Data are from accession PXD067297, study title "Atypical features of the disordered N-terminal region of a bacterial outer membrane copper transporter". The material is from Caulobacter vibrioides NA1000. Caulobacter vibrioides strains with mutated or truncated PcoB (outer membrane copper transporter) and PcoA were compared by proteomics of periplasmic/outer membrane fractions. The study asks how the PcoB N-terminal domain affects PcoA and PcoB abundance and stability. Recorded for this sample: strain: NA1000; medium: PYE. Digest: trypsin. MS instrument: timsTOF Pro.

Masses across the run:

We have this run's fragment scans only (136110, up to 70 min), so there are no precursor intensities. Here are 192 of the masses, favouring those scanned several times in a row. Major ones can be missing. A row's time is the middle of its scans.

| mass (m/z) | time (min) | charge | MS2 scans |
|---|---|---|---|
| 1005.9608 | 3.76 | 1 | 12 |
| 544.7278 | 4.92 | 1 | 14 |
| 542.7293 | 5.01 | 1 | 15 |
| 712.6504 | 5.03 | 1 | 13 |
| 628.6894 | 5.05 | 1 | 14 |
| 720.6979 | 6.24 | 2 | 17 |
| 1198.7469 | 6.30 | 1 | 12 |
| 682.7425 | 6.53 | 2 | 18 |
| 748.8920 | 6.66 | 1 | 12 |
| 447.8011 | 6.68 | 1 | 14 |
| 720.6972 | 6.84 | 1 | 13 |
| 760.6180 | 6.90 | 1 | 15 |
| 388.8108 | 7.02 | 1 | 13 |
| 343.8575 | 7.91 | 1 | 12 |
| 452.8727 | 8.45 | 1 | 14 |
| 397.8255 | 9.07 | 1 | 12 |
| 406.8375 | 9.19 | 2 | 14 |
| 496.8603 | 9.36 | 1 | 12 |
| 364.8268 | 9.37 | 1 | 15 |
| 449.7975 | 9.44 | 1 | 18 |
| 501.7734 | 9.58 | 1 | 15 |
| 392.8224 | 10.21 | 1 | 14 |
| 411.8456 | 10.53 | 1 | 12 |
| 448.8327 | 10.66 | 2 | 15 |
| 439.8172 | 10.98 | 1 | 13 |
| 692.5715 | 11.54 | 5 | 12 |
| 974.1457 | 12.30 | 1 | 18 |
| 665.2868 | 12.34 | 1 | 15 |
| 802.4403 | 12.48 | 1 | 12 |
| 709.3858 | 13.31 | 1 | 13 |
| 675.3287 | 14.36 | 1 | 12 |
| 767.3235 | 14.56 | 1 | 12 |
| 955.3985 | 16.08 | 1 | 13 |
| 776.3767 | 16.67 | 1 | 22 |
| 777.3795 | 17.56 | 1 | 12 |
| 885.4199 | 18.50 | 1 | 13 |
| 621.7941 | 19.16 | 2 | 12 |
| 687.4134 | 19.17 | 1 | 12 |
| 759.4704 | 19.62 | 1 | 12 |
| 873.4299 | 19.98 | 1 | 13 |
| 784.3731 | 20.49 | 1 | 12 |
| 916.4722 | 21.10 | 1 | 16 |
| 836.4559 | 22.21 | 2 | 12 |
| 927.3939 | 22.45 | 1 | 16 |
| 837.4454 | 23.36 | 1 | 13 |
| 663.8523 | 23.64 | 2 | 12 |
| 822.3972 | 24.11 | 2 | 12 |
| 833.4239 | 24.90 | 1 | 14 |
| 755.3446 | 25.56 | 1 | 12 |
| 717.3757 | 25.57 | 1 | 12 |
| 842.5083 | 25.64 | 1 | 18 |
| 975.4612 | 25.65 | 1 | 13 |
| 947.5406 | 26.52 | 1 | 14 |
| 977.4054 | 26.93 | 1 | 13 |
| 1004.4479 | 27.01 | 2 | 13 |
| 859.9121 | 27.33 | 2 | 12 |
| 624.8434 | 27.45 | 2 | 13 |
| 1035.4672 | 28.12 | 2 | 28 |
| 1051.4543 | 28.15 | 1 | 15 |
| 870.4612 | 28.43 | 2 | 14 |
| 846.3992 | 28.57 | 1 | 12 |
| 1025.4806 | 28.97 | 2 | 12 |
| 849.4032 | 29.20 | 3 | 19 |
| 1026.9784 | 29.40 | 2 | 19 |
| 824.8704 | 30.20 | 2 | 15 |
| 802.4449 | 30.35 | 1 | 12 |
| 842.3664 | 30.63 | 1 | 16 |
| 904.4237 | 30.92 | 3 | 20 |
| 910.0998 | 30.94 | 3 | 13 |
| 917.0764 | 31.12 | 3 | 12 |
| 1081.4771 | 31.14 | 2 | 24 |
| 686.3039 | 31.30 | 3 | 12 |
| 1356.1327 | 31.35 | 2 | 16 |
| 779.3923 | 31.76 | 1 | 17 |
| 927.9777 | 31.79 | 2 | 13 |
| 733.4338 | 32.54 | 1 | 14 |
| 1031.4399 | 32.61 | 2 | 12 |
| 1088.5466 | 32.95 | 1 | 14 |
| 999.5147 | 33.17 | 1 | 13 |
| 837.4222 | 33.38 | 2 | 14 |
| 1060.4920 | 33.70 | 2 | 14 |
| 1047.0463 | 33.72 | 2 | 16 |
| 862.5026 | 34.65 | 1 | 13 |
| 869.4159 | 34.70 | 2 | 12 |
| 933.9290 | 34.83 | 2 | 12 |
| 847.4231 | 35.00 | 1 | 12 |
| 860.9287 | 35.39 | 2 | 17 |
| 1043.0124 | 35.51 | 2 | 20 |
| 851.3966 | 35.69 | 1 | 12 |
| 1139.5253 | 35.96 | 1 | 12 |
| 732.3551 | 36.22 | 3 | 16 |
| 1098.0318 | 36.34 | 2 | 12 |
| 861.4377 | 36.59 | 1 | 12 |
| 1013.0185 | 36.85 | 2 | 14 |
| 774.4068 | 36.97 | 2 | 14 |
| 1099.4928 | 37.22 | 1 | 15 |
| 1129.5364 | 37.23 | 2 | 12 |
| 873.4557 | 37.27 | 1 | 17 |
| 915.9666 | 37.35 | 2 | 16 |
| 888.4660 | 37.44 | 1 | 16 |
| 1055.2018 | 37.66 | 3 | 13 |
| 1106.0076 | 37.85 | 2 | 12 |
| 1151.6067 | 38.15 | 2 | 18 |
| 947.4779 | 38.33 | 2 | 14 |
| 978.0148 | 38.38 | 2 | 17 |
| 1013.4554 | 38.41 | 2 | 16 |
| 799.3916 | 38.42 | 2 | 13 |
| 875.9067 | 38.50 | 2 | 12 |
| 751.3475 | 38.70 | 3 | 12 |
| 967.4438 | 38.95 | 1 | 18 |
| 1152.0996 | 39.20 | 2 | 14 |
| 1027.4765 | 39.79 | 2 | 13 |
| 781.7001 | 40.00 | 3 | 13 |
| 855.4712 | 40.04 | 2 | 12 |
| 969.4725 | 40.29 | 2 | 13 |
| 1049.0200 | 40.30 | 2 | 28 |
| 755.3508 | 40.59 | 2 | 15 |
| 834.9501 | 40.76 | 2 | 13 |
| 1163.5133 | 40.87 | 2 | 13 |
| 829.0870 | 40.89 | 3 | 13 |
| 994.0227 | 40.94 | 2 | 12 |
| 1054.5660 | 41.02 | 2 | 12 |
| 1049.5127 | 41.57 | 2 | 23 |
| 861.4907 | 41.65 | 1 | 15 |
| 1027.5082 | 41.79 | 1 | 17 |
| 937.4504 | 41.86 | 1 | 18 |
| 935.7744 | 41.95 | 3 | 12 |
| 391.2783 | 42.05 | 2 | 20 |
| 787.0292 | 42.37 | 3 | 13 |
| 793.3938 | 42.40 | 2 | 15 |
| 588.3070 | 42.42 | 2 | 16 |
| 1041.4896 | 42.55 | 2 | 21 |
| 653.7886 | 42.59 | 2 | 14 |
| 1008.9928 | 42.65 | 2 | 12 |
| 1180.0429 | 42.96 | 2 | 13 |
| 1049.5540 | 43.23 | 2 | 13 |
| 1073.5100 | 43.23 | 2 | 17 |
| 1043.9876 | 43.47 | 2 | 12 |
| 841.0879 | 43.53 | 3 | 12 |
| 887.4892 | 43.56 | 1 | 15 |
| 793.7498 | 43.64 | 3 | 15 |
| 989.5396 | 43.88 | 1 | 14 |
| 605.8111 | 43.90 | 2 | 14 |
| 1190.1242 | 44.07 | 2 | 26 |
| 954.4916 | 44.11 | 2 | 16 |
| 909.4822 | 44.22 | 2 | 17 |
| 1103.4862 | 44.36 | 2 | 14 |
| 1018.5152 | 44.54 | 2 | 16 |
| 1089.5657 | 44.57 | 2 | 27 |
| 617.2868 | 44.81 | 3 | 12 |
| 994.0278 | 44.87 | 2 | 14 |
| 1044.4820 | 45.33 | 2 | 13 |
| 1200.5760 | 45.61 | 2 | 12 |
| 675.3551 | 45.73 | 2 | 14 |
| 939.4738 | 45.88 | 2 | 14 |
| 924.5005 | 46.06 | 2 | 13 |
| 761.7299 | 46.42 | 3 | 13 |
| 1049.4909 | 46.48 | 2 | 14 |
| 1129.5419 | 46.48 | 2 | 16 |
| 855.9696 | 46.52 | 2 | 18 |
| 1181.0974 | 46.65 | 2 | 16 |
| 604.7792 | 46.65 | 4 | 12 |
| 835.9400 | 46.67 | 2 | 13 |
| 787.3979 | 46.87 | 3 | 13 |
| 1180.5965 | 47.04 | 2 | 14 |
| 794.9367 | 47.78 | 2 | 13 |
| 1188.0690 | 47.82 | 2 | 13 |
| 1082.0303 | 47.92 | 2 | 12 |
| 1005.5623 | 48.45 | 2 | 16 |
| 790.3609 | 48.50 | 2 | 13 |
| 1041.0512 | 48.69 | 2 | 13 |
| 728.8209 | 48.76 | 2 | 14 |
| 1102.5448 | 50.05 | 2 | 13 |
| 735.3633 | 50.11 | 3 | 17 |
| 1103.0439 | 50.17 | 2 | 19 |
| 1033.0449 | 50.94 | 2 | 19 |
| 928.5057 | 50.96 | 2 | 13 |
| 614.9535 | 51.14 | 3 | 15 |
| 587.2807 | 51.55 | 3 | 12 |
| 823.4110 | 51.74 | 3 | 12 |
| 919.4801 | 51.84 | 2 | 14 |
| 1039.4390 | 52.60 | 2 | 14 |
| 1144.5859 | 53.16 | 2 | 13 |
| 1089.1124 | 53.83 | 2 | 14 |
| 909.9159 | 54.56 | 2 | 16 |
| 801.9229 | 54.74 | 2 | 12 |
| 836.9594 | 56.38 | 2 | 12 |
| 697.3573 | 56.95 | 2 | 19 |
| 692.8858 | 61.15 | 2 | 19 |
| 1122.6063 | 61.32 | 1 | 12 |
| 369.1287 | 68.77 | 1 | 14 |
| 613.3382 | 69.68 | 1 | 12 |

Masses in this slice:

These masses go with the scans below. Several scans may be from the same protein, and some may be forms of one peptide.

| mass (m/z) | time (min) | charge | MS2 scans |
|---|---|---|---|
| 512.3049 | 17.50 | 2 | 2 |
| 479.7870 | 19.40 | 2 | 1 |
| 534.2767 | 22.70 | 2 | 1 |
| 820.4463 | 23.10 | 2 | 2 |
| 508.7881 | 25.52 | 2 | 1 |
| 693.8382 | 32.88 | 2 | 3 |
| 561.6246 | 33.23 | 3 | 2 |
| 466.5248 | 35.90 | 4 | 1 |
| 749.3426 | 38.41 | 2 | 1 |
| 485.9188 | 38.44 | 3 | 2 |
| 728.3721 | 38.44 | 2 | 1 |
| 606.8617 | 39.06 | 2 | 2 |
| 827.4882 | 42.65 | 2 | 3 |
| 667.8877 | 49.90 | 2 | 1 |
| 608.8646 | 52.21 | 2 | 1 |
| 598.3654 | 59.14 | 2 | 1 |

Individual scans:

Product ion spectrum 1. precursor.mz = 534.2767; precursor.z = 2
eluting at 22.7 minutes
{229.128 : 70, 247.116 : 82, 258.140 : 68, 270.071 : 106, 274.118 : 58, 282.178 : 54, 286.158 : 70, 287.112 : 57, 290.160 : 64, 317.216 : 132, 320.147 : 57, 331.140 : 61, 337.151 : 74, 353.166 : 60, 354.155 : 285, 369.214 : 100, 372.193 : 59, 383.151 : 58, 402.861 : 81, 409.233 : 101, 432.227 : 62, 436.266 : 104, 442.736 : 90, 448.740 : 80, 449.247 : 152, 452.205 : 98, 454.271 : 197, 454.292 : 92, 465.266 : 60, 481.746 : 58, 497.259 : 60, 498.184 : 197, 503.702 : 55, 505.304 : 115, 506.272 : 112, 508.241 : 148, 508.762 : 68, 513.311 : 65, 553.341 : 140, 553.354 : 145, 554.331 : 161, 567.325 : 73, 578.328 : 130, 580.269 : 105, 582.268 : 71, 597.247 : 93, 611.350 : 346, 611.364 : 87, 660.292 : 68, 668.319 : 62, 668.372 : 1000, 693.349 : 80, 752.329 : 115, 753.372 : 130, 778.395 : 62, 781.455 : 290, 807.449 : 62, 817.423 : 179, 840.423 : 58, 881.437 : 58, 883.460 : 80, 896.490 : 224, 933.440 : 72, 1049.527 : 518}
Candidate peptides:
* GNDIDVHLGK - 99%
What each peak is:
{229.128 : 70 ?, 247.116 : 82 ?, 258.140 : 68 ?, 270.071 : 106 b3-NH3, 274.118 : 58 ?, 282.178 : 54 ?, 286.158 : 70 ?, 287.112 : 57 ?, 290.160 : 64 ?, 317.216 : 132 y3, 320.147 : 57 ?, 331.140 : 61 ?, 337.151 : 74 ?, 353.166 : 60 ?, 354.155 : 285 ?, 369.214 : 100 ?, 372.193 : 59 ?, 383.151 : 58 b4-NH3, 402.861 : 81 ?, 409.233 : 101 ?, 432.227 : 62 ?, 436.266 : 104 y4-H2O, 442.736 : 90 ?, 448.740 : 80 y8(2+), 449.247 : 152 ?, 452.205 : 98 ?, 454.271 : 197 y4, 454.292 : 92 ?, 465.266 : 60 ?, 481.746 : 58 ?, 497.259 : 60 y9-NH3(2+), 498.184 : 197 b5-NH3, 503.702 : 55 ?, 505.304 : 115 ?, 506.272 : 112 ?, 508.241 : 148 ?, 508.762 : 68 ?, 513.311 : 65 ?, 553.341 : 140 y5, 553.354 : 145 ?, 554.331 : 161 ?, 567.325 : 73 ?, 578.328 : 130 ?, 580.269 : 105 ?, 582.268 : 71 ?, 597.247 : 93 b6-NH3, 611.350 : 346 ?, 611.364 : 87 ?, 660.292 : 68 ?, 668.319 : 62 ?, 668.372 : 1000 y6, 693.349 : 80 ?, 752.329 : 115 ?, 753.372 : 130 ?, 778.395 : 62 ?, 781.455 : 290 y7, 807.449 : 62 ?, 817.423 : 179 ?, 840.423 : 58 ?, 881.437 : 58 ?, 883.460 : 80 ?, 896.490 : 224 y8, 933.440 : 72 ?, 1049.527 : 518 ?}

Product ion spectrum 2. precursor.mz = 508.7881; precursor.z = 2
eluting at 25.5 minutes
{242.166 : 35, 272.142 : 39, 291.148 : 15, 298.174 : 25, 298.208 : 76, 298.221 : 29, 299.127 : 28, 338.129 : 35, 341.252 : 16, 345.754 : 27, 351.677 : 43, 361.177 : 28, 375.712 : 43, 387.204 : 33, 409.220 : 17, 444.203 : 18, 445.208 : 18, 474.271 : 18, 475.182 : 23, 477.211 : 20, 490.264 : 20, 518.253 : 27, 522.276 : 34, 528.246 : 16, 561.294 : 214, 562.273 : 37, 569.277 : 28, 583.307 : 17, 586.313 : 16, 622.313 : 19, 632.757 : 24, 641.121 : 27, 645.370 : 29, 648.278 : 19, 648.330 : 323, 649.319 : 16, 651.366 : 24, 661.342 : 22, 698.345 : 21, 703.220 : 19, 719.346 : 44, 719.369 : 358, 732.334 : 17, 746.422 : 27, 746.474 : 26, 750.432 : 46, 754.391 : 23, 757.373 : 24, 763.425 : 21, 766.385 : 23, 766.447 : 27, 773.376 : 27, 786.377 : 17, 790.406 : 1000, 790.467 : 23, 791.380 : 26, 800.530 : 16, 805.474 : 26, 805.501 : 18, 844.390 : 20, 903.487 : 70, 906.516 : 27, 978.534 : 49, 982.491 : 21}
Candidate peptides:
* LIAASSLADR - 99%
What each peak is:
{242.166 : 35 ?, 272.142 : 39 ?, 291.148 : 15 ?, 298.174 : 25 ?, 298.208 : 76 b3, 298.221 : 29 ?, 299.127 : 28 ?, 338.129 : 35 ?, 341.252 : 16 ?, 345.754 : 27 ?, 351.677 : 43 y7-NH3(2+), 361.177 : 28 y3, 375.712 : 43 ?, 387.204 : 33 ?, 409.220 : 17 ?, 444.203 : 18 ?, 445.208 : 18 ?, 474.271 : 18 y4, 475.182 : 23 ?, 477.211 : 20 ?, 490.264 : 20 ?, 518.253 : 27 ?, 522.276 : 34 ?, 528.246 : 16 ?, 561.294 : 214 y5, 562.273 : 37 ?, 569.277 : 28 ?, 583.307 : 17 ?, 586.313 : 16 ?, 622.313 : 19 ?, 632.757 : 24 ?, 641.121 : 27 ?, 645.370 : 29 ?, 648.278 : 19 ?, 648.330 : 323 y6, 649.319 : 16 ?, 651.366 : 24 ?, 661.342 : 22 ?, 698.345 : 21 ?, 703.220 : 19 ?, 719.346 : 44 ?, 719.369 : 358 y7, 732.334 : 17 ?, 746.422 : 27 ?, 746.474 : 26 ?, 750.432 : 46 ?, 754.391 : 23 ?, 757.373 : 24 ?, 763.425 : 21 ?, 766.385 : 23 ?, 766.447 : 27 ?, 773.376 : 27 y8-NH3, 786.377 : 17 ?, 790.406 : 1000 y8, 790.467 : 23 ?, 791.380 : 26 ?, 800.530 : 16 ?, 805.474 : 26 ?, 805.501 : 18 ?, 844.390 : 20 ?, 903.487 : 70 y9, 906.516 : 27 ?, 978.534 : 49 ?, 982.491 : 21 ?}

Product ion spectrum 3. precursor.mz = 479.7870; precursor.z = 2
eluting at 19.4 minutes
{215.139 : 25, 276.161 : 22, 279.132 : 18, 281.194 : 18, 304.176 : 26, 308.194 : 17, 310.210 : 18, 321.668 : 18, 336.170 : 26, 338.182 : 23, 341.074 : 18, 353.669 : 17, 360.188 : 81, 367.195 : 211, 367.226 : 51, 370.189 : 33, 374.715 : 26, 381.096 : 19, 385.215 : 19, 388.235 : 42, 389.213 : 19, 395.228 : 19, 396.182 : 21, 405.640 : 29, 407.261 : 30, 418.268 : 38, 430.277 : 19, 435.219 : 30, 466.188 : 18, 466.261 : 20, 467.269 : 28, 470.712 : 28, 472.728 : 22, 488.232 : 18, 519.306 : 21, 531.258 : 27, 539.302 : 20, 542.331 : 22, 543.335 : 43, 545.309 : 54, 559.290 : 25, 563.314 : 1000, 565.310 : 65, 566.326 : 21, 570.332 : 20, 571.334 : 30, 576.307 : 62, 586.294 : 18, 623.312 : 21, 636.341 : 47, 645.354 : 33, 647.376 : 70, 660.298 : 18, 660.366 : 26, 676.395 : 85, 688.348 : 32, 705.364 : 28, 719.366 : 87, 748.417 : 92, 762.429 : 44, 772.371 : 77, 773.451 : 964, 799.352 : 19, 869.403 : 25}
Candidate peptides:
* GKPLPVYGK - 99%
What each peak is:
{215.139 : 25 ?, 276.161 : 22 ?, 279.132 : 18 ?, 281.194 : 18 ?, 304.176 : 26 ?, 308.194 : 17 internal PLP, 310.210 : 18 internal LPV, 321.668 : 18 ?, 336.170 : 26 ?, 338.182 : 23 ?, 341.074 : 18 ?, 353.669 : 17 ?, 360.188 : 81 internal PVY, 367.195 : 211 y3, 367.226 : 51 ?, 370.189 : 33 ?, 374.715 : 26 ?, 381.096 : 19 ?, 385.215 : 19 ?, 388.235 : 42 ?, 389.213 : 19 ?, 395.228 : 19 ?, 396.182 : 21 ?, 405.640 : 29 ?, 407.261 : 30 internal PLPV, 418.268 : 38 ?, 430.277 : 19 ?, 435.219 : 30 ?, 466.188 : 18 ?, 466.261 : 20 y4, 467.269 : 28 ?, 470.712 : 28 ?, 472.728 : 22 ?, 488.232 : 18 ?, 519.306 : 21 ?, 531.258 : 27 ?, 539.302 : 20 ?, 542.331 : 22 ?, 543.335 : 43 ?, 545.309 : 54 ?, 559.290 : 25 ?, 563.314 : 1000 y5, 565.310 : 65 ?, 566.326 : 21 ?, 570.332 : 20 ?, 571.334 : 30 ?, 576.307 : 62 ?, 586.294 : 18 ?, 623.312 : 21 ?, 636.341 : 47 ?, 645.354 : 33 ?, 647.376 : 70 ?, 660.298 : 18 ?, 660.366 : 26 ?, 676.395 : 85 y6, 688.348 : 32 ?, 705.364 : 28 ?, 719.366 : 87 ?, 748.417 : 92 ?, 762.429 : 44 ?, 772.371 : 77 ?, 773.451 : 964 y7, 799.352 : 19 ?, 869.403 : 25 ?}

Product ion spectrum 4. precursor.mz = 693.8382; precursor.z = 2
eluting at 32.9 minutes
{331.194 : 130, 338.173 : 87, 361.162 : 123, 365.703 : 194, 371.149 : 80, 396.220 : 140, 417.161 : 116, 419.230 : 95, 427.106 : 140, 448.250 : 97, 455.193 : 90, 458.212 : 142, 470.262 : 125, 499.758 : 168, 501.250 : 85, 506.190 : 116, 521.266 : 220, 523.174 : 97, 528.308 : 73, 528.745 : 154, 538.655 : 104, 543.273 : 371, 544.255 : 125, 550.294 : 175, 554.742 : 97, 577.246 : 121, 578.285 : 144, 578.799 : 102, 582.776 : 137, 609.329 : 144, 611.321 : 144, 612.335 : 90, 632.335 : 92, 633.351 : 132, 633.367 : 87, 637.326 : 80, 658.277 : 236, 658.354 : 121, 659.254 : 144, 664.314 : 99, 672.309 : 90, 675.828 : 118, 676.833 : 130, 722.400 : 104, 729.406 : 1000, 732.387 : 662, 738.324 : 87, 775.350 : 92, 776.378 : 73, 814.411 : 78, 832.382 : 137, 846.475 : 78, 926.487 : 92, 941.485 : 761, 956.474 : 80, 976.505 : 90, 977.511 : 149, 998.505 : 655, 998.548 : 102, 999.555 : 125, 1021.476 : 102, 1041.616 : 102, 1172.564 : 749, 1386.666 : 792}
Candidate peptides:
* VDSSGPDPLAC[+57.0215]IR - 90%
What each peak is:
{331.194 : 130 ?, 338.173 : 87 ?, 361.162 : 123 ?, 365.703 : 194 ?, 371.149 : 80 ?, 396.220 : 140 ?, 417.161 : 116 ?, 419.230 : 95 ?, 427.106 : 140 ?, 448.250 : 97 ?, 455.193 : 90 ?, 458.212 : 142 ?, 470.262 : 125 ?, 499.758 : 168 y9(2+), 501.250 : 85 ?, 506.190 : 116 ?, 521.266 : 220 ?, 523.174 : 97 ?, 528.308 : 73 ?, 528.745 : 154 ?, 538.655 : 104 ?, 543.273 : 371 y10(2+), 544.255 : 125 ?, 550.294 : 175 ?, 554.742 : 97 ?, 577.246 : 121 ?, 578.285 : 144 ?, 578.799 : 102 ?, 582.776 : 137 ?, 609.329 : 144 ?, 611.321 : 144 ?, 612.335 : 90 ?, 632.335 : 92 ?, 633.351 : 132 ?, 633.367 : 87 ?, 637.326 : 80 ?, 658.277 : 236 ?, 658.354 : 121 ?, 659.254 : 144 ?, 664.314 : 99 ?, 672.309 : 90 ?, 675.828 : 118 ?, 676.833 : 130 ?, 722.400 : 104 ?, 729.406 : 1000 y6, 732.387 : 662 ?, 738.324 : 87 ?, 775.350 : 92 ?, 776.378 : 73 ?, 814.411 : 78 ?, 832.382 : 137 ?, 846.475 : 78 ?, 926.487 : 92 ?, 941.485 : 761 y8, 956.474 : 80 ?, 976.505 : 90 ?, 977.511 : 149 ?, 998.505 : 655 y9, 998.548 : 102 ?, 999.555 : 125 ?, 1021.476 : 102 ?, 1041.616 : 102 ?, 1172.564 : 749 y11, 1386.666 : 792 precursor}

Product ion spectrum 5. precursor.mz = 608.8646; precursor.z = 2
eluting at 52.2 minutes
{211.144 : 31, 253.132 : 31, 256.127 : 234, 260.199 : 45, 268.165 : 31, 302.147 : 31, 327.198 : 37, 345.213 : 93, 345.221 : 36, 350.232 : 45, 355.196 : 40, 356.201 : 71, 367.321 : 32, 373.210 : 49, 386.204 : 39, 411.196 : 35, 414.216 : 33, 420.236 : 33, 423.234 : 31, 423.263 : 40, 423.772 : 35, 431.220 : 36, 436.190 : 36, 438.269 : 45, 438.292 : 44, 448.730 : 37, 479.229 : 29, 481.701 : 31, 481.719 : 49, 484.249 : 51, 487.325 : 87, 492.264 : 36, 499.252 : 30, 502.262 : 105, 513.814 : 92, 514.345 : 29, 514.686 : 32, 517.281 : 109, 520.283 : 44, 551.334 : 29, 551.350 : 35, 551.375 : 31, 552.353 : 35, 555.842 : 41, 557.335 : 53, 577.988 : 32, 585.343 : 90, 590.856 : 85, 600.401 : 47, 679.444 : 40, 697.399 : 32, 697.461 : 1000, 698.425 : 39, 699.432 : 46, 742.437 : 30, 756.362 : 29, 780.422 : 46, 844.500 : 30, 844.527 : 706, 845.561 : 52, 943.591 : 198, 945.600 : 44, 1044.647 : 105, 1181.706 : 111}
Candidate peptides:
* ATTVFPLGAVLK - 99%
What each peak is:
{211.144 : 31 internal PL, 253.132 : 31 ?, 256.127 : 234 b3-H2O, 260.199 : 45 y2, 268.165 : 31 internal PLG, 302.147 : 31 ?, 327.198 : 37 ?, 345.213 : 93 a4, 345.221 : 36 ?, 350.232 : 45 ?, 355.196 : 40 b4-H2O, 356.201 : 71 ?, 367.321 : 32 ?, 373.210 : 49 b4, 386.204 : 39 ?, 411.196 : 35 ?, 414.216 : 33 ?, 420.236 : 33 ?, 423.234 : 31 ?, 423.263 : 40 ?, 423.772 : 35 ?, 431.220 : 36 ?, 436.190 : 36 ?, 438.269 : 45 internal PLGAV, 438.292 : 44 ?, 448.730 : 37 ?, 479.229 : 29 ?, 481.701 : 31 ?, 481.719 : 49 ?, 484.249 : 51 ?, 487.325 : 87 y5, 492.264 : 36 ?, 499.252 : 30 ?, 502.262 : 105 b5-H2O, 513.814 : 92 y10-H2O(2+), 514.345 : 29 ?, 514.686 : 32 ?, 517.281 : 109 ?, 520.283 : 44 b5, 551.334 : 29 ?, 551.350 : 35 ?, 551.375 : 31 ?, 552.353 : 35 ?, 555.842 : 41 ?, 557.335 : 53 ?, 577.988 : 32 ?, 585.343 : 90 ?, 590.856 : 85 ?, 600.401 : 47 y6, 679.444 : 40 ?, 697.399 : 32 ?, 697.461 : 1000 y7, 698.425 : 39 ?, 699.432 : 46 ?, 742.437 : 30 ?, 756.362 : 29 ?, 780.422 : 46 ?, 844.500 : 30 ?, 844.527 : 706 y8, 845.561 : 52 ?, 943.591 : 198 y9, 945.600 : 44 ?, 1044.647 : 105 y10, 1181.706 : 111 ?}

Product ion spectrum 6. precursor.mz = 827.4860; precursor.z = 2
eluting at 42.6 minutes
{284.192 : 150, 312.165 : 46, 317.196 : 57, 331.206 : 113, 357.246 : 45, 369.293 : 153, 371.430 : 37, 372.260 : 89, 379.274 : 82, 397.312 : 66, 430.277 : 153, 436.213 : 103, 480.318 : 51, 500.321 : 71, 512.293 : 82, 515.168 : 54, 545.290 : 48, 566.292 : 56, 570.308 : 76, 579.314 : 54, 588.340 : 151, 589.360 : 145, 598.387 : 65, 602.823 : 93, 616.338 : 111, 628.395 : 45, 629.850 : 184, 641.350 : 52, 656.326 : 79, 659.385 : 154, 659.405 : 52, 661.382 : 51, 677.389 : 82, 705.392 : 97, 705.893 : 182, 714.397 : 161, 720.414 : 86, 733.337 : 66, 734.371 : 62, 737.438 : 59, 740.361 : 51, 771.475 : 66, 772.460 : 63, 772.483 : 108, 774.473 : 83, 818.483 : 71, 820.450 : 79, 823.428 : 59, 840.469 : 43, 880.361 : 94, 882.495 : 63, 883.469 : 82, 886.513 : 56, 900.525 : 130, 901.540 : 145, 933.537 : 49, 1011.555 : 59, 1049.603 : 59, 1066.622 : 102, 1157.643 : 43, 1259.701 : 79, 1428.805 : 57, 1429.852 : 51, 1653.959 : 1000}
Candidate peptides:
* LLGLTQQQLAGTVGVR - 99%
What each peak is:
{284.192 : 150 b3, 312.165 : 46 ?, 317.196 : 57 ?, 331.206 : 113 y3, 357.246 : 45 ?, 369.293 : 153 ?, 371.430 : 37 ?, 372.260 : 89 ?, 379.274 : 82 b4-H2O, 397.312 : 66 ?, 430.277 : 153 y4, 436.213 : 103 ?, 480.318 : 51 b5-H2O, 500.321 : 71 ?, 512.293 : 82 ?, 515.168 : 54 ?, 545.290 : 48 ?, 566.292 : 56 ?, 570.308 : 76 y11-NH3(2+), 579.314 : 54 ?, 588.340 : 151 y6, 589.360 : 145 ?, 598.387 : 65 ?, 602.823 : 93 ?, 616.338 : 111 ?, 628.395 : 45 ?, 629.850 : 184 ?, 641.350 : 52 ?, 656.326 : 79 ?, 659.385 : 154 y7, 659.405 : 52 ?, 661.382 : 51 ?, 677.389 : 82 y13-NH3(2+), 705.392 : 97 y14-H2O(2+), 705.893 : 182 y14-NH3(2+), 714.397 : 161 y14(2+), 720.414 : 86 ?, 733.337 : 66 ?, 734.371 : 62 ?, 737.438 : 59 ?, 740.361 : 51 ?, 771.475 : 66 ?, 772.460 : 63 y8, 772.483 : 108 ?, 774.473 : 83 ?, 818.483 : 71 precursor-H2O(2+), 820.450 : 79 ?, 823.428 : 59 ?, 840.469 : 43 ?, 880.361 : 94 ?, 882.495 : 63 b8, 883.469 : 82 ?, 886.513 : 56 ?, 900.525 : 130 y9, 901.540 : 145 ?, 933.537 : 49 ?, 1011.555 : 59 y10-NH3, 1049.603 : 59 b10-NH3, 1066.622 : 102 b10, 1157.643 : 43 ?, 1259.701 : 79 ?, 1428.805 : 57 ?, 1429.852 : 51 ?, 1653.959 : 1000 precursor}

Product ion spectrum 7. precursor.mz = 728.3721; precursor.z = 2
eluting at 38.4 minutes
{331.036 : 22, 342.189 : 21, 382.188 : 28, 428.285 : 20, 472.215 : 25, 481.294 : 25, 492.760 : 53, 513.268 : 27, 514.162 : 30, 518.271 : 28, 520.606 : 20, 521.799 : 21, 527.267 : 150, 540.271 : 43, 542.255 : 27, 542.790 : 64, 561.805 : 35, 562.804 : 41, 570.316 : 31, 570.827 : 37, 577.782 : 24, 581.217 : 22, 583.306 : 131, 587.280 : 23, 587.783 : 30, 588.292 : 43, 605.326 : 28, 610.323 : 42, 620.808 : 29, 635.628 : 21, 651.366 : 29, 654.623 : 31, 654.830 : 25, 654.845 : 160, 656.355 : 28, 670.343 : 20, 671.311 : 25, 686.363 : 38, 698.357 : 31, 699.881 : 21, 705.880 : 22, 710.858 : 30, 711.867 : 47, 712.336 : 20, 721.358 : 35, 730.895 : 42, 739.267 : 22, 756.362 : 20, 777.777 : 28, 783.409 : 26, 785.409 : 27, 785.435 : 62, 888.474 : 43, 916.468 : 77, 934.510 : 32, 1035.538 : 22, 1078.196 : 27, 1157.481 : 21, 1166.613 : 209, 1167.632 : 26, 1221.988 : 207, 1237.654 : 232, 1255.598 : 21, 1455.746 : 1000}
Candidate peptides:
* AFRPDVVMHLAAE - 99%
What each peak is:
{331.036 : 22 ?, 342.189 : 21 ?, 382.188 : 28 internal MHL, 428.285 : 20 ?, 472.215 : 25 ?, 481.294 : 25 ?, 492.760 : 53 ?, 513.268 : 27 ?, 514.162 : 30 ?, 518.271 : 28 b9-H2O(2+), 520.606 : 20 ?, 521.799 : 21 ?, 527.267 : 150 b9(2+), 540.271 : 43 y5, 542.255 : 27 ?, 542.790 : 64 ?, 561.805 : 35 ?, 562.804 : 41 ?, 570.316 : 31 ?, 570.827 : 37 ?, 577.782 : 24 ?, 581.217 : 22 ?, 583.306 : 131 ?, 587.280 : 23 ?, 587.783 : 30 ?, 588.292 : 43 ?, 605.326 : 28 ?, 610.323 : 42 b11-H2O(2+), 620.808 : 29 ?, 635.628 : 21 ?, 651.366 : 29 ?, 654.623 : 31 ?, 654.830 : 25 ?, 654.845 : 160 b12(2+), 656.355 : 28 ?, 670.343 : 20 ?, 671.311 : 25 y6, 686.363 : 38 b6, 698.357 : 31 ?, 699.881 : 21 ?, 705.880 : 22 ?, 710.858 : 30 ?, 711.867 : 47 ?, 712.336 : 20 ?, 721.358 : 35 ?, 730.895 : 42 ?, 739.267 : 22 ?, 756.362 : 20 ?, 777.777 : 28 ?, 783.409 : 26 ?, 785.409 : 27 ?, 785.435 : 62 b7, 888.474 : 43 a8, 916.468 : 77 b8, 934.510 : 32 ?, 1035.538 : 22 b9-H2O, 1078.196 : 27 ?, 1157.481 : 21 ?, 1166.613 : 209 b10, 1167.632 : 26 ?, 1221.988 : 207 ?, 1237.654 : 232 b11, 1255.598 : 21 ?, 1455.746 : 1000 ?}

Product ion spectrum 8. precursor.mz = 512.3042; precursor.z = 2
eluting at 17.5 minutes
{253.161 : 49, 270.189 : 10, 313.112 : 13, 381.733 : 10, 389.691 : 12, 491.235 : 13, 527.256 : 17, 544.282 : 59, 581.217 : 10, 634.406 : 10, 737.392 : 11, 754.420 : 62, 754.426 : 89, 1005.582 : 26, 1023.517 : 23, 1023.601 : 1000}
Candidate peptides:
* LRPIPGQSR - 90%
What each peak is:
{253.161 : 49 ?, 270.189 : 10 b2, 313.112 : 13 ?, 381.733 : 10 b7(2+), 389.691 : 12 ?, 491.235 : 13 ?, 527.256 : 17 y5-NH3, 544.282 : 59 y5, 581.217 : 10 ?, 634.406 : 10 b6, 737.392 : 11 y7-NH3, 754.420 : 62 y7, 754.426 : 89 ?, 1005.582 : 26 ?, 1023.517 : 23 ?, 1023.601 : 1000 precursor}

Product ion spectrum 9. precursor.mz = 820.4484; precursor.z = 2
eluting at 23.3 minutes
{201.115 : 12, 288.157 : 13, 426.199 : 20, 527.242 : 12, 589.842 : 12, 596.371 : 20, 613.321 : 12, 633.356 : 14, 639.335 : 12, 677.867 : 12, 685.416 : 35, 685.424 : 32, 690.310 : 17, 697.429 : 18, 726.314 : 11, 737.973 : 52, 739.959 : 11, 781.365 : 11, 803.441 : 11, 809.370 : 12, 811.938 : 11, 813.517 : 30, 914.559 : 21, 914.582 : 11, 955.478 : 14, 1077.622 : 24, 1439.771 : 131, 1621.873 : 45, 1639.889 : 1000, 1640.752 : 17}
Candidate peptides:
* TVSSSTYTKPSLAVAK - 99%
What each peak is:
{201.115 : 12 ?, 288.157 : 13 b3, 426.199 : 20 ?, 527.242 : 12 ?, 589.842 : 12 y11(2+), 596.371 : 20 ?, 613.321 : 12 ?, 633.356 : 14 y12(2+), 639.335 : 12 ?, 677.867 : 12 ?, 685.416 : 35 ?, 685.424 : 32 y7, 690.310 : 17 ?, 697.429 : 18 ?, 726.314 : 11 ?, 737.973 : 52 ?, 739.959 : 11 ?, 781.365 : 11 ?, 803.441 : 11 ?, 809.370 : 12 b8-H2O, 811.938 : 11 precursor-NH3(2+), 813.517 : 30 y8, 914.559 : 21 y9, 914.582 : 11 ?, 955.478 : 14 b9, 1077.622 : 24 y10, 1439.771 : 131 y14, 1621.873 : 45 ?, 1639.889 : 1000 precursor, 1640.752 : 17 ?}

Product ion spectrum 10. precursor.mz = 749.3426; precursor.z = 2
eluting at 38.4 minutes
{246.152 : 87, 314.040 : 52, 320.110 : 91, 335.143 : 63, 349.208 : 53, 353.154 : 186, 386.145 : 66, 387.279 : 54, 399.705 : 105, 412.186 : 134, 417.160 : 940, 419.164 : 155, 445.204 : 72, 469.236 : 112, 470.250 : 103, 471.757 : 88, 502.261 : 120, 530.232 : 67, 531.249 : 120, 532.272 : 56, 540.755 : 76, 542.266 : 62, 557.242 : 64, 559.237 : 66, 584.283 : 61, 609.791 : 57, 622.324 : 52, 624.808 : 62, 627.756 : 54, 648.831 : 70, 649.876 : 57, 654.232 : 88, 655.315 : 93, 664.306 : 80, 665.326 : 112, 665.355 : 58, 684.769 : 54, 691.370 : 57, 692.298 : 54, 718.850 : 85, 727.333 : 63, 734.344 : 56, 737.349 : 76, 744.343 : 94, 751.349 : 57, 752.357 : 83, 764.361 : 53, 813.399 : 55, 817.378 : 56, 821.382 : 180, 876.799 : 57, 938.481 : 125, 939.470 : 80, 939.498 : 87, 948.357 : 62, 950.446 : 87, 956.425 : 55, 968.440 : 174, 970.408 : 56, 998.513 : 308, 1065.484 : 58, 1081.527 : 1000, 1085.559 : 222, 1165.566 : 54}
Candidate peptides:
* KGDGFASASFLPDGE - 85%
What each peak is:
{246.152 : 87 ?, 314.040 : 52 ?, 320.110 : 91 y3, 335.143 : 63 ?, 349.208 : 53 ?, 353.154 : 186 ?, 386.145 : 66 ?, 387.279 : 54 ?, 399.705 : 105 ?, 412.186 : 134 ?, 417.160 : 940 y4, 419.164 : 155 ?, 445.204 : 72 ?, 469.236 : 112 ?, 470.250 : 103 ?, 471.757 : 88 ?, 502.261 : 120 ?, 530.232 : 67 ?, 531.249 : 120 ?, 532.272 : 56 b11-H2O(2+), 540.755 : 76 ?, 542.266 : 62 ?, 557.242 : 64 ?, 559.237 : 66 ?, 584.283 : 61 ?, 609.791 : 57 ?, 622.324 : 52 ?, 624.808 : 62 ?, 627.756 : 54 ?, 648.831 : 70 ?, 649.876 : 57 ?, 654.232 : 88 ?, 655.315 : 93 ?, 664.306 : 80 ?, 665.326 : 112 ?, 665.355 : 58 ?, 684.769 : 54 ?, 691.370 : 57 ?, 692.298 : 54 ?, 718.850 : 85 ?, 727.333 : 63 ?, 734.344 : 56 b8, 737.349 : 76 ?, 744.343 : 94 ?, 751.349 : 57 ?, 752.357 : 83 ?, 764.361 : 53 ?, 813.399 : 55 ?, 817.378 : 56 y8-H2O, 821.382 : 180 b9, 876.799 : 57 ?, 938.481 : 125 ?, 939.470 : 80 ?, 939.498 : 87 ?, 948.357 : 62 ?, 950.446 : 87 b10-H2O, 956.425 : 55 ?, 968.440 : 174 b10, 970.408 : 56 ?, 998.513 : 308 ?, 1065.484 : 58 ?, 1081.527 : 1000 b11, 1085.559 : 222 ?, 1165.566 : 54 ?}

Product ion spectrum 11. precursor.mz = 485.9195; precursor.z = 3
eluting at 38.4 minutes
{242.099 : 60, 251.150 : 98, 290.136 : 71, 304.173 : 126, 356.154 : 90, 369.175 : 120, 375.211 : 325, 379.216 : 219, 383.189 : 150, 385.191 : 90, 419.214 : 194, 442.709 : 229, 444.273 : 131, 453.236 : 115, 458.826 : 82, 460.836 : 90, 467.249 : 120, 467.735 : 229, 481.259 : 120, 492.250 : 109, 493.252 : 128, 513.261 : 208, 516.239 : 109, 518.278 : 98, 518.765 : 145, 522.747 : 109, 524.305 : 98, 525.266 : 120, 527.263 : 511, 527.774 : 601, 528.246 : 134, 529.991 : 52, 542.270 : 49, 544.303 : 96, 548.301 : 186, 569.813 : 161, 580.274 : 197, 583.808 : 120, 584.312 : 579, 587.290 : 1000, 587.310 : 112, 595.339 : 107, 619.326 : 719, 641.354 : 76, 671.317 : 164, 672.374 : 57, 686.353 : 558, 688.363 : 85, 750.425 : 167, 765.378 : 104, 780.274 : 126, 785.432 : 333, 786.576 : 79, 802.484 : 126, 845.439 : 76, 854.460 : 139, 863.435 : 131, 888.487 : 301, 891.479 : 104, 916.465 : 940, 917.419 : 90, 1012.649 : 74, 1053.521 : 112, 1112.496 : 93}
Same neutral mass as scan 7, in a different charge state and at about the same time. Shared peaks include that scan's b6, b7, b8, b9(2+) and y6.
Candidate peptides:
* AFRPDVVMHLAAE - 99%
What each peak is:
{242.099 : 60 ?, 251.150 : 98 internal HL, 290.136 : 71 y3, 304.173 : 126 internal FR, 356.154 : 90 ?, 369.175 : 120 ?, 375.211 : 325 b3, 379.216 : 219 ?, 383.189 : 150 ?, 385.191 : 90 ?, 419.214 : 194 ?, 442.709 : 229 ?, 444.273 : 131 ?, 453.236 : 115 ?, 458.826 : 82 ?, 460.836 : 90 ?, 467.249 : 120 ?, 467.735 : 229 ?, 481.259 : 120 internal VMHL, 492.250 : 109 ?, 493.252 : 128 ?, 513.261 : 208 ?, 516.239 : 109 ?, 518.278 : 98 ?, 518.765 : 145 ?, 522.747 : 109 ?, 524.305 : 98 ?, 525.266 : 120 ?, 527.263 : 511 b9(2+), 527.774 : 601 ?, 528.246 : 134 ?, 529.991 : 52 ?, 542.270 : 49 ?, 544.303 : 96 ?, 548.301 : 186 ?, 569.813 : 161 ?, 580.274 : 197 ?, 583.808 : 120 b10(2+), 584.312 : 579 ?, 587.290 : 1000 b5, 587.310 : 112 ?, 595.339 : 107 ?, 619.326 : 719 b11(2+), 641.354 : 76 ?, 671.317 : 164 y6, 672.374 : 57 ?, 686.353 : 558 b6, 688.363 : 85 ?, 750.425 : 167 ?, 765.378 : 104 ?, 780.274 : 126 ?, 785.432 : 333 b7, 786.576 : 79 ?, 802.484 : 126 ?, 845.439 : 76 ?, 854.460 : 139 ?, 863.435 : 131 ?, 888.487 : 301 ?, 891.479 : 104 ?, 916.465 : 940 b8, 917.419 : 90 ?, 1012.649 : 74 ?, 1053.521 : 112 b9, 1112.496 : 93 ?}

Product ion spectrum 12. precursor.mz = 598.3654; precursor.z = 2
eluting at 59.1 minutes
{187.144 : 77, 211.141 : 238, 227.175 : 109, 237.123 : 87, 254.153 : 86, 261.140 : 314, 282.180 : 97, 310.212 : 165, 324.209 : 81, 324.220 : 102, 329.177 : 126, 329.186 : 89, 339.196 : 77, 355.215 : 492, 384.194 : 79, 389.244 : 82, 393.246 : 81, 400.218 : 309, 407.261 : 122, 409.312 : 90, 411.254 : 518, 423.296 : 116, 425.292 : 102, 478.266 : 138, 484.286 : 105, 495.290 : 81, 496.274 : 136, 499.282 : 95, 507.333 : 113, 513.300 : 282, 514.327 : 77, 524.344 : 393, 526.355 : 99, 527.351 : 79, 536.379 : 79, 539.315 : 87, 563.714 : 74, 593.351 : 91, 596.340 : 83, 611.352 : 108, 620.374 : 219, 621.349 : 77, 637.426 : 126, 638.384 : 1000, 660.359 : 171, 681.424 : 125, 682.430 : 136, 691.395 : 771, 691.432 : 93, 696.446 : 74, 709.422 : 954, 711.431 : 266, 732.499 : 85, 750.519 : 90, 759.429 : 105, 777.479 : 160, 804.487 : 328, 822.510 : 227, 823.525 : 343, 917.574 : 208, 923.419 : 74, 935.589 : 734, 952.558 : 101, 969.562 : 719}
Candidate peptides:
* LIPLVTLNALE - 99%
What each peak is:
{187.144 : 77 ?, 211.141 : 238 ?, 227.175 : 109 b2, 237.123 : 87 ?, 254.153 : 86 ?, 261.140 : 314 y2, 282.180 : 97 ?, 310.212 : 165 internal PLV, 324.209 : 81 ?, 324.220 : 102 ?, 329.177 : 126 ?, 329.186 : 89 ?, 339.196 : 77 ?, 355.215 : 492 ?, 384.194 : 79 ?, 389.244 : 82 ?, 393.246 : 81 ?, 400.218 : 309 internal TLNA, 407.261 : 122 ?, 409.312 : 90 ?, 411.254 : 518 ?, 423.296 : 116 internal IPLV, 425.292 : 102 ?, 478.266 : 138 ?, 484.286 : 105 ?, 495.290 : 81 ?, 496.274 : 136 ?, 499.282 : 95 ?, 507.333 : 113 ?, 513.300 : 282 ?, 514.327 : 77 ?, 524.344 : 393 internal PLVTL, 526.355 : 99 ?, 527.351 : 79 ?, 536.379 : 79 b5, 539.315 : 87 ?, 563.714 : 74 ?, 593.351 : 91 ?, 596.340 : 83 ?, 611.352 : 108 ?, 620.374 : 219 ?, 621.349 : 77 ?, 637.426 : 126 b6, 638.384 : 1000 internal PLVTLN, 660.359 : 171 y6, 681.424 : 125 ?, 682.430 : 136 ?, 691.395 : 771 ?, 691.432 : 93 ?, 696.446 : 74 ?, 709.422 : 954 ?, 711.431 : 266 ?, 732.499 : 85 b7-H2O, 750.519 : 90 b7, 759.429 : 105 y7, 777.479 : 160 ?, 804.487 : 328 ?, 822.510 : 227 ?, 823.525 : 343 ?, 917.574 : 208 b9-H2O, 923.419 : 74 ?, 935.589 : 734 b9, 952.558 : 101 ?, 969.562 : 719 y9}

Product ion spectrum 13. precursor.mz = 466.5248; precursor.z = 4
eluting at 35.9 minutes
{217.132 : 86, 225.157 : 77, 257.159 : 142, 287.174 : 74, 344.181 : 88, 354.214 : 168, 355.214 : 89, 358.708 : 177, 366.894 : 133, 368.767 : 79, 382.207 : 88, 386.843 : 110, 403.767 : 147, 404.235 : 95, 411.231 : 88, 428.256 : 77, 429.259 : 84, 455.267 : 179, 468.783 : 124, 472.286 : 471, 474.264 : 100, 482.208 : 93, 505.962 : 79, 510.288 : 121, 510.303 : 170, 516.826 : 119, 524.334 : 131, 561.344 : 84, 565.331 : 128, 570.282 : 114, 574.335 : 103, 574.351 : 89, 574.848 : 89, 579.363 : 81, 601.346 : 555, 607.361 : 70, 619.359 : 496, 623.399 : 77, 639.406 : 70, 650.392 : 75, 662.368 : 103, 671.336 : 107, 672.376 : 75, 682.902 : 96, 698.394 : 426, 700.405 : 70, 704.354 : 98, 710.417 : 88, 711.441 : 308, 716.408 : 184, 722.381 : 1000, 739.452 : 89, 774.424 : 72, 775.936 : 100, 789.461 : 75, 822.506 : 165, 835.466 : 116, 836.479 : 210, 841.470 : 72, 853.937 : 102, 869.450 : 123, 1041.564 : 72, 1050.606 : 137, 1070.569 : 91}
Candidate peptides: unassigned

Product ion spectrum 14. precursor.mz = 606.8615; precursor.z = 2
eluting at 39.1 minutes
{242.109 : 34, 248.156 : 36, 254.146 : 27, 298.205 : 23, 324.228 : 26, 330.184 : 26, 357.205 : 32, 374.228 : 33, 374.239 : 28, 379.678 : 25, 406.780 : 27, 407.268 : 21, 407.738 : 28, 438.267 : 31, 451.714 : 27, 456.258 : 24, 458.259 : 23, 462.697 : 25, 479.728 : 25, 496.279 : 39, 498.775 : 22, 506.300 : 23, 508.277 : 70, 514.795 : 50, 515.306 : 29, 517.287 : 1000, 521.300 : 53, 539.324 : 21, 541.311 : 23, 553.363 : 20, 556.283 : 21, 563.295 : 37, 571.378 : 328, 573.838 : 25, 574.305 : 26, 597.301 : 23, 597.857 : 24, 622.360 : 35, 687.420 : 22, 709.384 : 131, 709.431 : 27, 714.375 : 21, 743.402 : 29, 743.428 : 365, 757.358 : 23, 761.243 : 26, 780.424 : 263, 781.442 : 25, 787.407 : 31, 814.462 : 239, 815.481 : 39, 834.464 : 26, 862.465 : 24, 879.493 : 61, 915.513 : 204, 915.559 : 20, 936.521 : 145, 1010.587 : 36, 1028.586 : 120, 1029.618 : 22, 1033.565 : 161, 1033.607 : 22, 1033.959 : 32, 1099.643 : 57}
Candidate peptides:
* IALTAGDPLLTK - 99%
What each peak is:
{242.109 : 34 ?, 248.156 : 36 y2, 254.146 : 27 ?, 298.205 : 23 ?, 324.228 : 26 internal PLL, 330.184 : 26 ?, 357.205 : 32 ?, 374.228 : 33 ?, 374.239 : 28 ?, 379.678 : 25 ?, 406.780 : 27 ?, 407.268 : 21 ?, 407.738 : 28 y8(2+), 438.267 : 31 ?, 451.714 : 27 ?, 456.258 : 24 ?, 458.259 : 23 y9(2+), 462.697 : 25 ?, 479.728 : 25 ?, 496.279 : 39 ?, 498.775 : 22 ?, 506.300 : 23 ?, 508.277 : 70 ?, 514.795 : 50 y10(2+), 515.306 : 29 ?, 517.287 : 1000 ?, 521.300 : 53 ?, 539.324 : 21 ?, 541.311 : 23 y11-H2O(2+), 553.363 : 20 y5-H2O, 556.283 : 21 ?, 563.295 : 37 ?, 571.378 : 328 y5, 573.838 : 25 ?, 574.305 : 26 ?, 597.301 : 23 ?, 597.857 : 24 precursor-H2O(2+), 622.360 : 35 ?, 687.420 : 22 ?, 709.384 : 131 ?, 709.431 : 27 ?, 714.375 : 21 ?, 743.402 : 29 ?, 743.428 : 365 y7, 757.358 : 23 ?, 761.243 : 26 ?, 780.424 : 263 ?, 781.442 : 25 ?, 787.407 : 31 ?, 814.462 : 239 y8, 815.481 : 39 ?, 834.464 : 26 b9-H2O, 862.465 : 24 ?, 879.493 : 61 ?, 915.513 : 204 y9, 915.559 : 20 ?, 936.521 : 145 ?, 1010.587 : 36 y10-H2O, 1028.586 : 120 y10, 1029.618 : 22 ?, 1033.565 : 161 ?, 1033.607 : 22 ?, 1033.959 : 32 ?, 1099.643 : 57 y11}

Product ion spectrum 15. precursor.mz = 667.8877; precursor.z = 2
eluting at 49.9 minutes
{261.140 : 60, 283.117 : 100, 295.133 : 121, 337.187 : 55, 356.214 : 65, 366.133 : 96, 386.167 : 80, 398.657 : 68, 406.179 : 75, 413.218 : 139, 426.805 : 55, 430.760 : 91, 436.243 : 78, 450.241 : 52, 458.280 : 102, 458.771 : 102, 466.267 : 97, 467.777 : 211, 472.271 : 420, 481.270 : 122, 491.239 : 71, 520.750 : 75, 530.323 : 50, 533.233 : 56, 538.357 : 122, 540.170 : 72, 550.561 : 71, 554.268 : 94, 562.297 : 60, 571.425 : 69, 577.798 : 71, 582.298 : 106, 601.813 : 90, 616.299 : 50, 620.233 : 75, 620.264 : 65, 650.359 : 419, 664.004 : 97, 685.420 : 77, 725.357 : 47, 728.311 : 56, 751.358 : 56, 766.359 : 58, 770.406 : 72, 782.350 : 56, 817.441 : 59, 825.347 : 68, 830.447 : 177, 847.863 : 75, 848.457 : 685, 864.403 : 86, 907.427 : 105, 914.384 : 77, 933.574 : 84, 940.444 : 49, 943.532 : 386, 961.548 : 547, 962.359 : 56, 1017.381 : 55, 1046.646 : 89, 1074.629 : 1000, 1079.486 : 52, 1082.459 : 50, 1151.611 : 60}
Candidate peptides:
* RPDAPLPTILIE - 50%
What each peak is:
{261.140 : 60 y2, 283.117 : 100 ?, 295.133 : 121 ?, 337.187 : 55 ?, 356.214 : 65 y3-H2O, 366.133 : 96 ?, 386.167 : 80 ?, 398.657 : 68 ?, 406.179 : 75 ?, 413.218 : 139 ?, 426.805 : 55 ?, 430.760 : 91 ?, 436.243 : 78 ?, 450.241 : 52 ?, 458.280 : 102 ?, 458.771 : 102 ?, 466.267 : 97 ?, 467.777 : 211 ?, 472.271 : 420 b9-H2O(2+), 481.270 : 122 b9(2+), 491.239 : 71 ?, 520.750 : 75 ?, 530.323 : 50 ?, 533.233 : 56 ?, 538.357 : 122 internal PTILI, 540.170 : 72 ?, 550.561 : 71 ?, 554.268 : 94 ?, 562.297 : 60 ?, 571.425 : 69 ?, 577.798 : 71 ?, 582.298 : 106 ?, 601.813 : 90 ?, 616.299 : 50 ?, 620.233 : 75 ?, 620.264 : 65 ?, 650.359 : 419 b6, 664.004 : 97 ?, 685.420 : 77 y6, 725.357 : 47 ?, 728.311 : 56 ?, 751.358 : 56 ?, 766.359 : 58 ?, 770.406 : 72 ?, 782.350 : 56 ?, 817.441 : 59 ?, 825.347 : 68 ?, 830.447 : 177 b8-H2O, 847.863 : 75 ?, 848.457 : 685 b8, 864.403 : 86 ?, 907.427 : 105 ?, 914.384 : 77 ?, 933.574 : 84 ?, 940.444 : 49 ?, 943.532 : 386 b9-H2O, 961.548 : 547 b9, 962.359 : 56 ?, 1017.381 : 55 ?, 1046.646 : 89 ?, 1074.629 : 1000 b10, 1079.486 : 52 ?, 1082.459 : 50 ?, 1151.611 : 60 ?}

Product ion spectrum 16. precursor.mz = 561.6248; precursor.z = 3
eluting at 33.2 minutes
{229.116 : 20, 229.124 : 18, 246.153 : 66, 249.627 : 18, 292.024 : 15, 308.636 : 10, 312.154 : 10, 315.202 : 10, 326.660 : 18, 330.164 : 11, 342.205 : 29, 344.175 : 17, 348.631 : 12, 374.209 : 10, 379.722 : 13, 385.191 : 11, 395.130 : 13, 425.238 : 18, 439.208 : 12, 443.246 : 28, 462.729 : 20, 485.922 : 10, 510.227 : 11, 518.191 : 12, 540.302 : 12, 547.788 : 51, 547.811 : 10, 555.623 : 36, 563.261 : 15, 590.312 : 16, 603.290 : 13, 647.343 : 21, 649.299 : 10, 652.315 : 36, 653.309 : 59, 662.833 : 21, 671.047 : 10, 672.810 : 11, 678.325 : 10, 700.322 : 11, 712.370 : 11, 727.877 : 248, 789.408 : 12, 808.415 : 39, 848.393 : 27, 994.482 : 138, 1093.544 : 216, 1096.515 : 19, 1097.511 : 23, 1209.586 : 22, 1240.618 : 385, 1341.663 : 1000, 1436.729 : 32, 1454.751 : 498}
Candidate peptides:
* DLITFVADRPGHDAR - 99%
What each peak is:
{229.116 : 20 b2, 229.124 : 18 ?, 246.153 : 66 y2, 249.627 : 18 y4(2+), 292.024 : 15 ?, 308.636 : 10 ?, 312.154 : 10 ?, 315.202 : 10 ?, 326.660 : 18 y6(2+), 330.164 : 11 ?, 342.205 : 29 b3, 344.175 : 17 ?, 348.631 : 12 ?, 374.209 : 10 ?, 379.722 : 13 ?, 385.191 : 11 ?, 395.130 : 13 ?, 425.238 : 18 b4-H2O, 439.208 : 12 ?, 443.246 : 28 b4, 462.729 : 20 ?, 485.922 : 10 ?, 510.227 : 11 ?, 518.191 : 12 ?, 540.302 : 12 ?, 547.788 : 51 ?, 547.811 : 10 ?, 555.623 : 36 precursor-H2O(3+), 563.261 : 15 ?, 590.312 : 16 b5, 603.290 : 13 ?, 647.343 : 21 ?, 649.299 : 10 ?, 652.315 : 36 y6, 653.309 : 59 ?, 662.833 : 21 y12-NH3(2+), 671.047 : 10 ?, 672.810 : 11 ?, 678.325 : 10 ?, 700.322 : 11 ?, 712.370 : 11 ?, 727.877 : 248 y13(2+), 789.408 : 12 ?, 808.415 : 39 y7, 848.393 : 27 ?, 994.482 : 138 y9, 1093.544 : 216 y10, 1096.515 : 19 ?, 1097.511 : 23 ?, 1209.586 : 22 ?, 1240.618 : 385 y11, 1341.663 : 1000 y12, 1436.729 : 32 y13-H2O, 1454.751 : 498 y13}

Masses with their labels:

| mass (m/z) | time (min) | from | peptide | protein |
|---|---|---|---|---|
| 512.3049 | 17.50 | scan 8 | LRPIPGQSR | rfbB |
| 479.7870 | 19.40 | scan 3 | GKPLPVYGK | rfbB |
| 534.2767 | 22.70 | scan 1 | GNDIDVHLGK | staR |
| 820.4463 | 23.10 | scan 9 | TVSSSTYTKPSLAVAK | Uncharacterized protein (A0A0H3C5A8) |
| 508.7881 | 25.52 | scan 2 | LIAASSLADR | DctA-YdbH superfamily protein (A0A0H3CCS4) |
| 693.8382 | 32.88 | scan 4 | VDSSGPDPLAC[+57.0215]IR | Alpha2 macroglobulin domain-containing extracellular protein (A0A0H3CDR9) |
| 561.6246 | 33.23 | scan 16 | DLITFVADRPGHDAR | rfbB |
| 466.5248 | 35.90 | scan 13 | unknown | - |
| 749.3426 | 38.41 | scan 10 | KGDGFASASFLPDGE | Uncharacterized protein (A0A0H3C5A8) |
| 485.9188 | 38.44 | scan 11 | AFRPDVVMHLAAE | rfbB |
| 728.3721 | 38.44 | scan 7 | AFRPDVVMHLAAE | rfbB |
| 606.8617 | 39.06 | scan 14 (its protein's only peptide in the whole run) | IALTAGDPLLTK | ispDF (rests on one peptide) |
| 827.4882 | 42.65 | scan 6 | LLGLTQQQLAGTVGVR | staR |
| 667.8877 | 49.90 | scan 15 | RPDAPLPTILIE (uncertain) | DctA-YdbH superfamily protein (A0A0H3CCS4), if the peptide is right |
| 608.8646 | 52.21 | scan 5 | ATTVFPLGAVLK | Alpha2 macroglobulin domain-containing extracellular protein (A0A0H3CDR9) |
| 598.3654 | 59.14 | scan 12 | LIPLVTLNALE | rfbB |

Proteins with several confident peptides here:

- Scans 1 and 6: 2 peptides of Transcriptional regulator of stalk biogenesis staR (staR, A0A0H3C9J9). These scans cover residues 5-14 and 22-37 of its 131 residues.
- Scans 3, 7, 8, 11, 12 and 16: 5 peptides of dTDP-glucose 4,6-dehydratase (rfbB, A0A0H3CDX1). These scans cover residues 76-88, 203-222, 276-284 and 286-300 of its 356 residues.
- Scans 4 and 5: 2 peptides of Alpha2 macroglobulin domain-containing extracellular protein (CCNA_03686, A0A0H3CDR9). These scans cover residues 113-125 and 289-300 of its 1686 residues.
- Scans 9 and 10: 2 peptides of Uncharacterized protein (CCNA_01025, A0A0H3C5A8). These scans cover residues 74-89 and 156-170 of its 207 residues.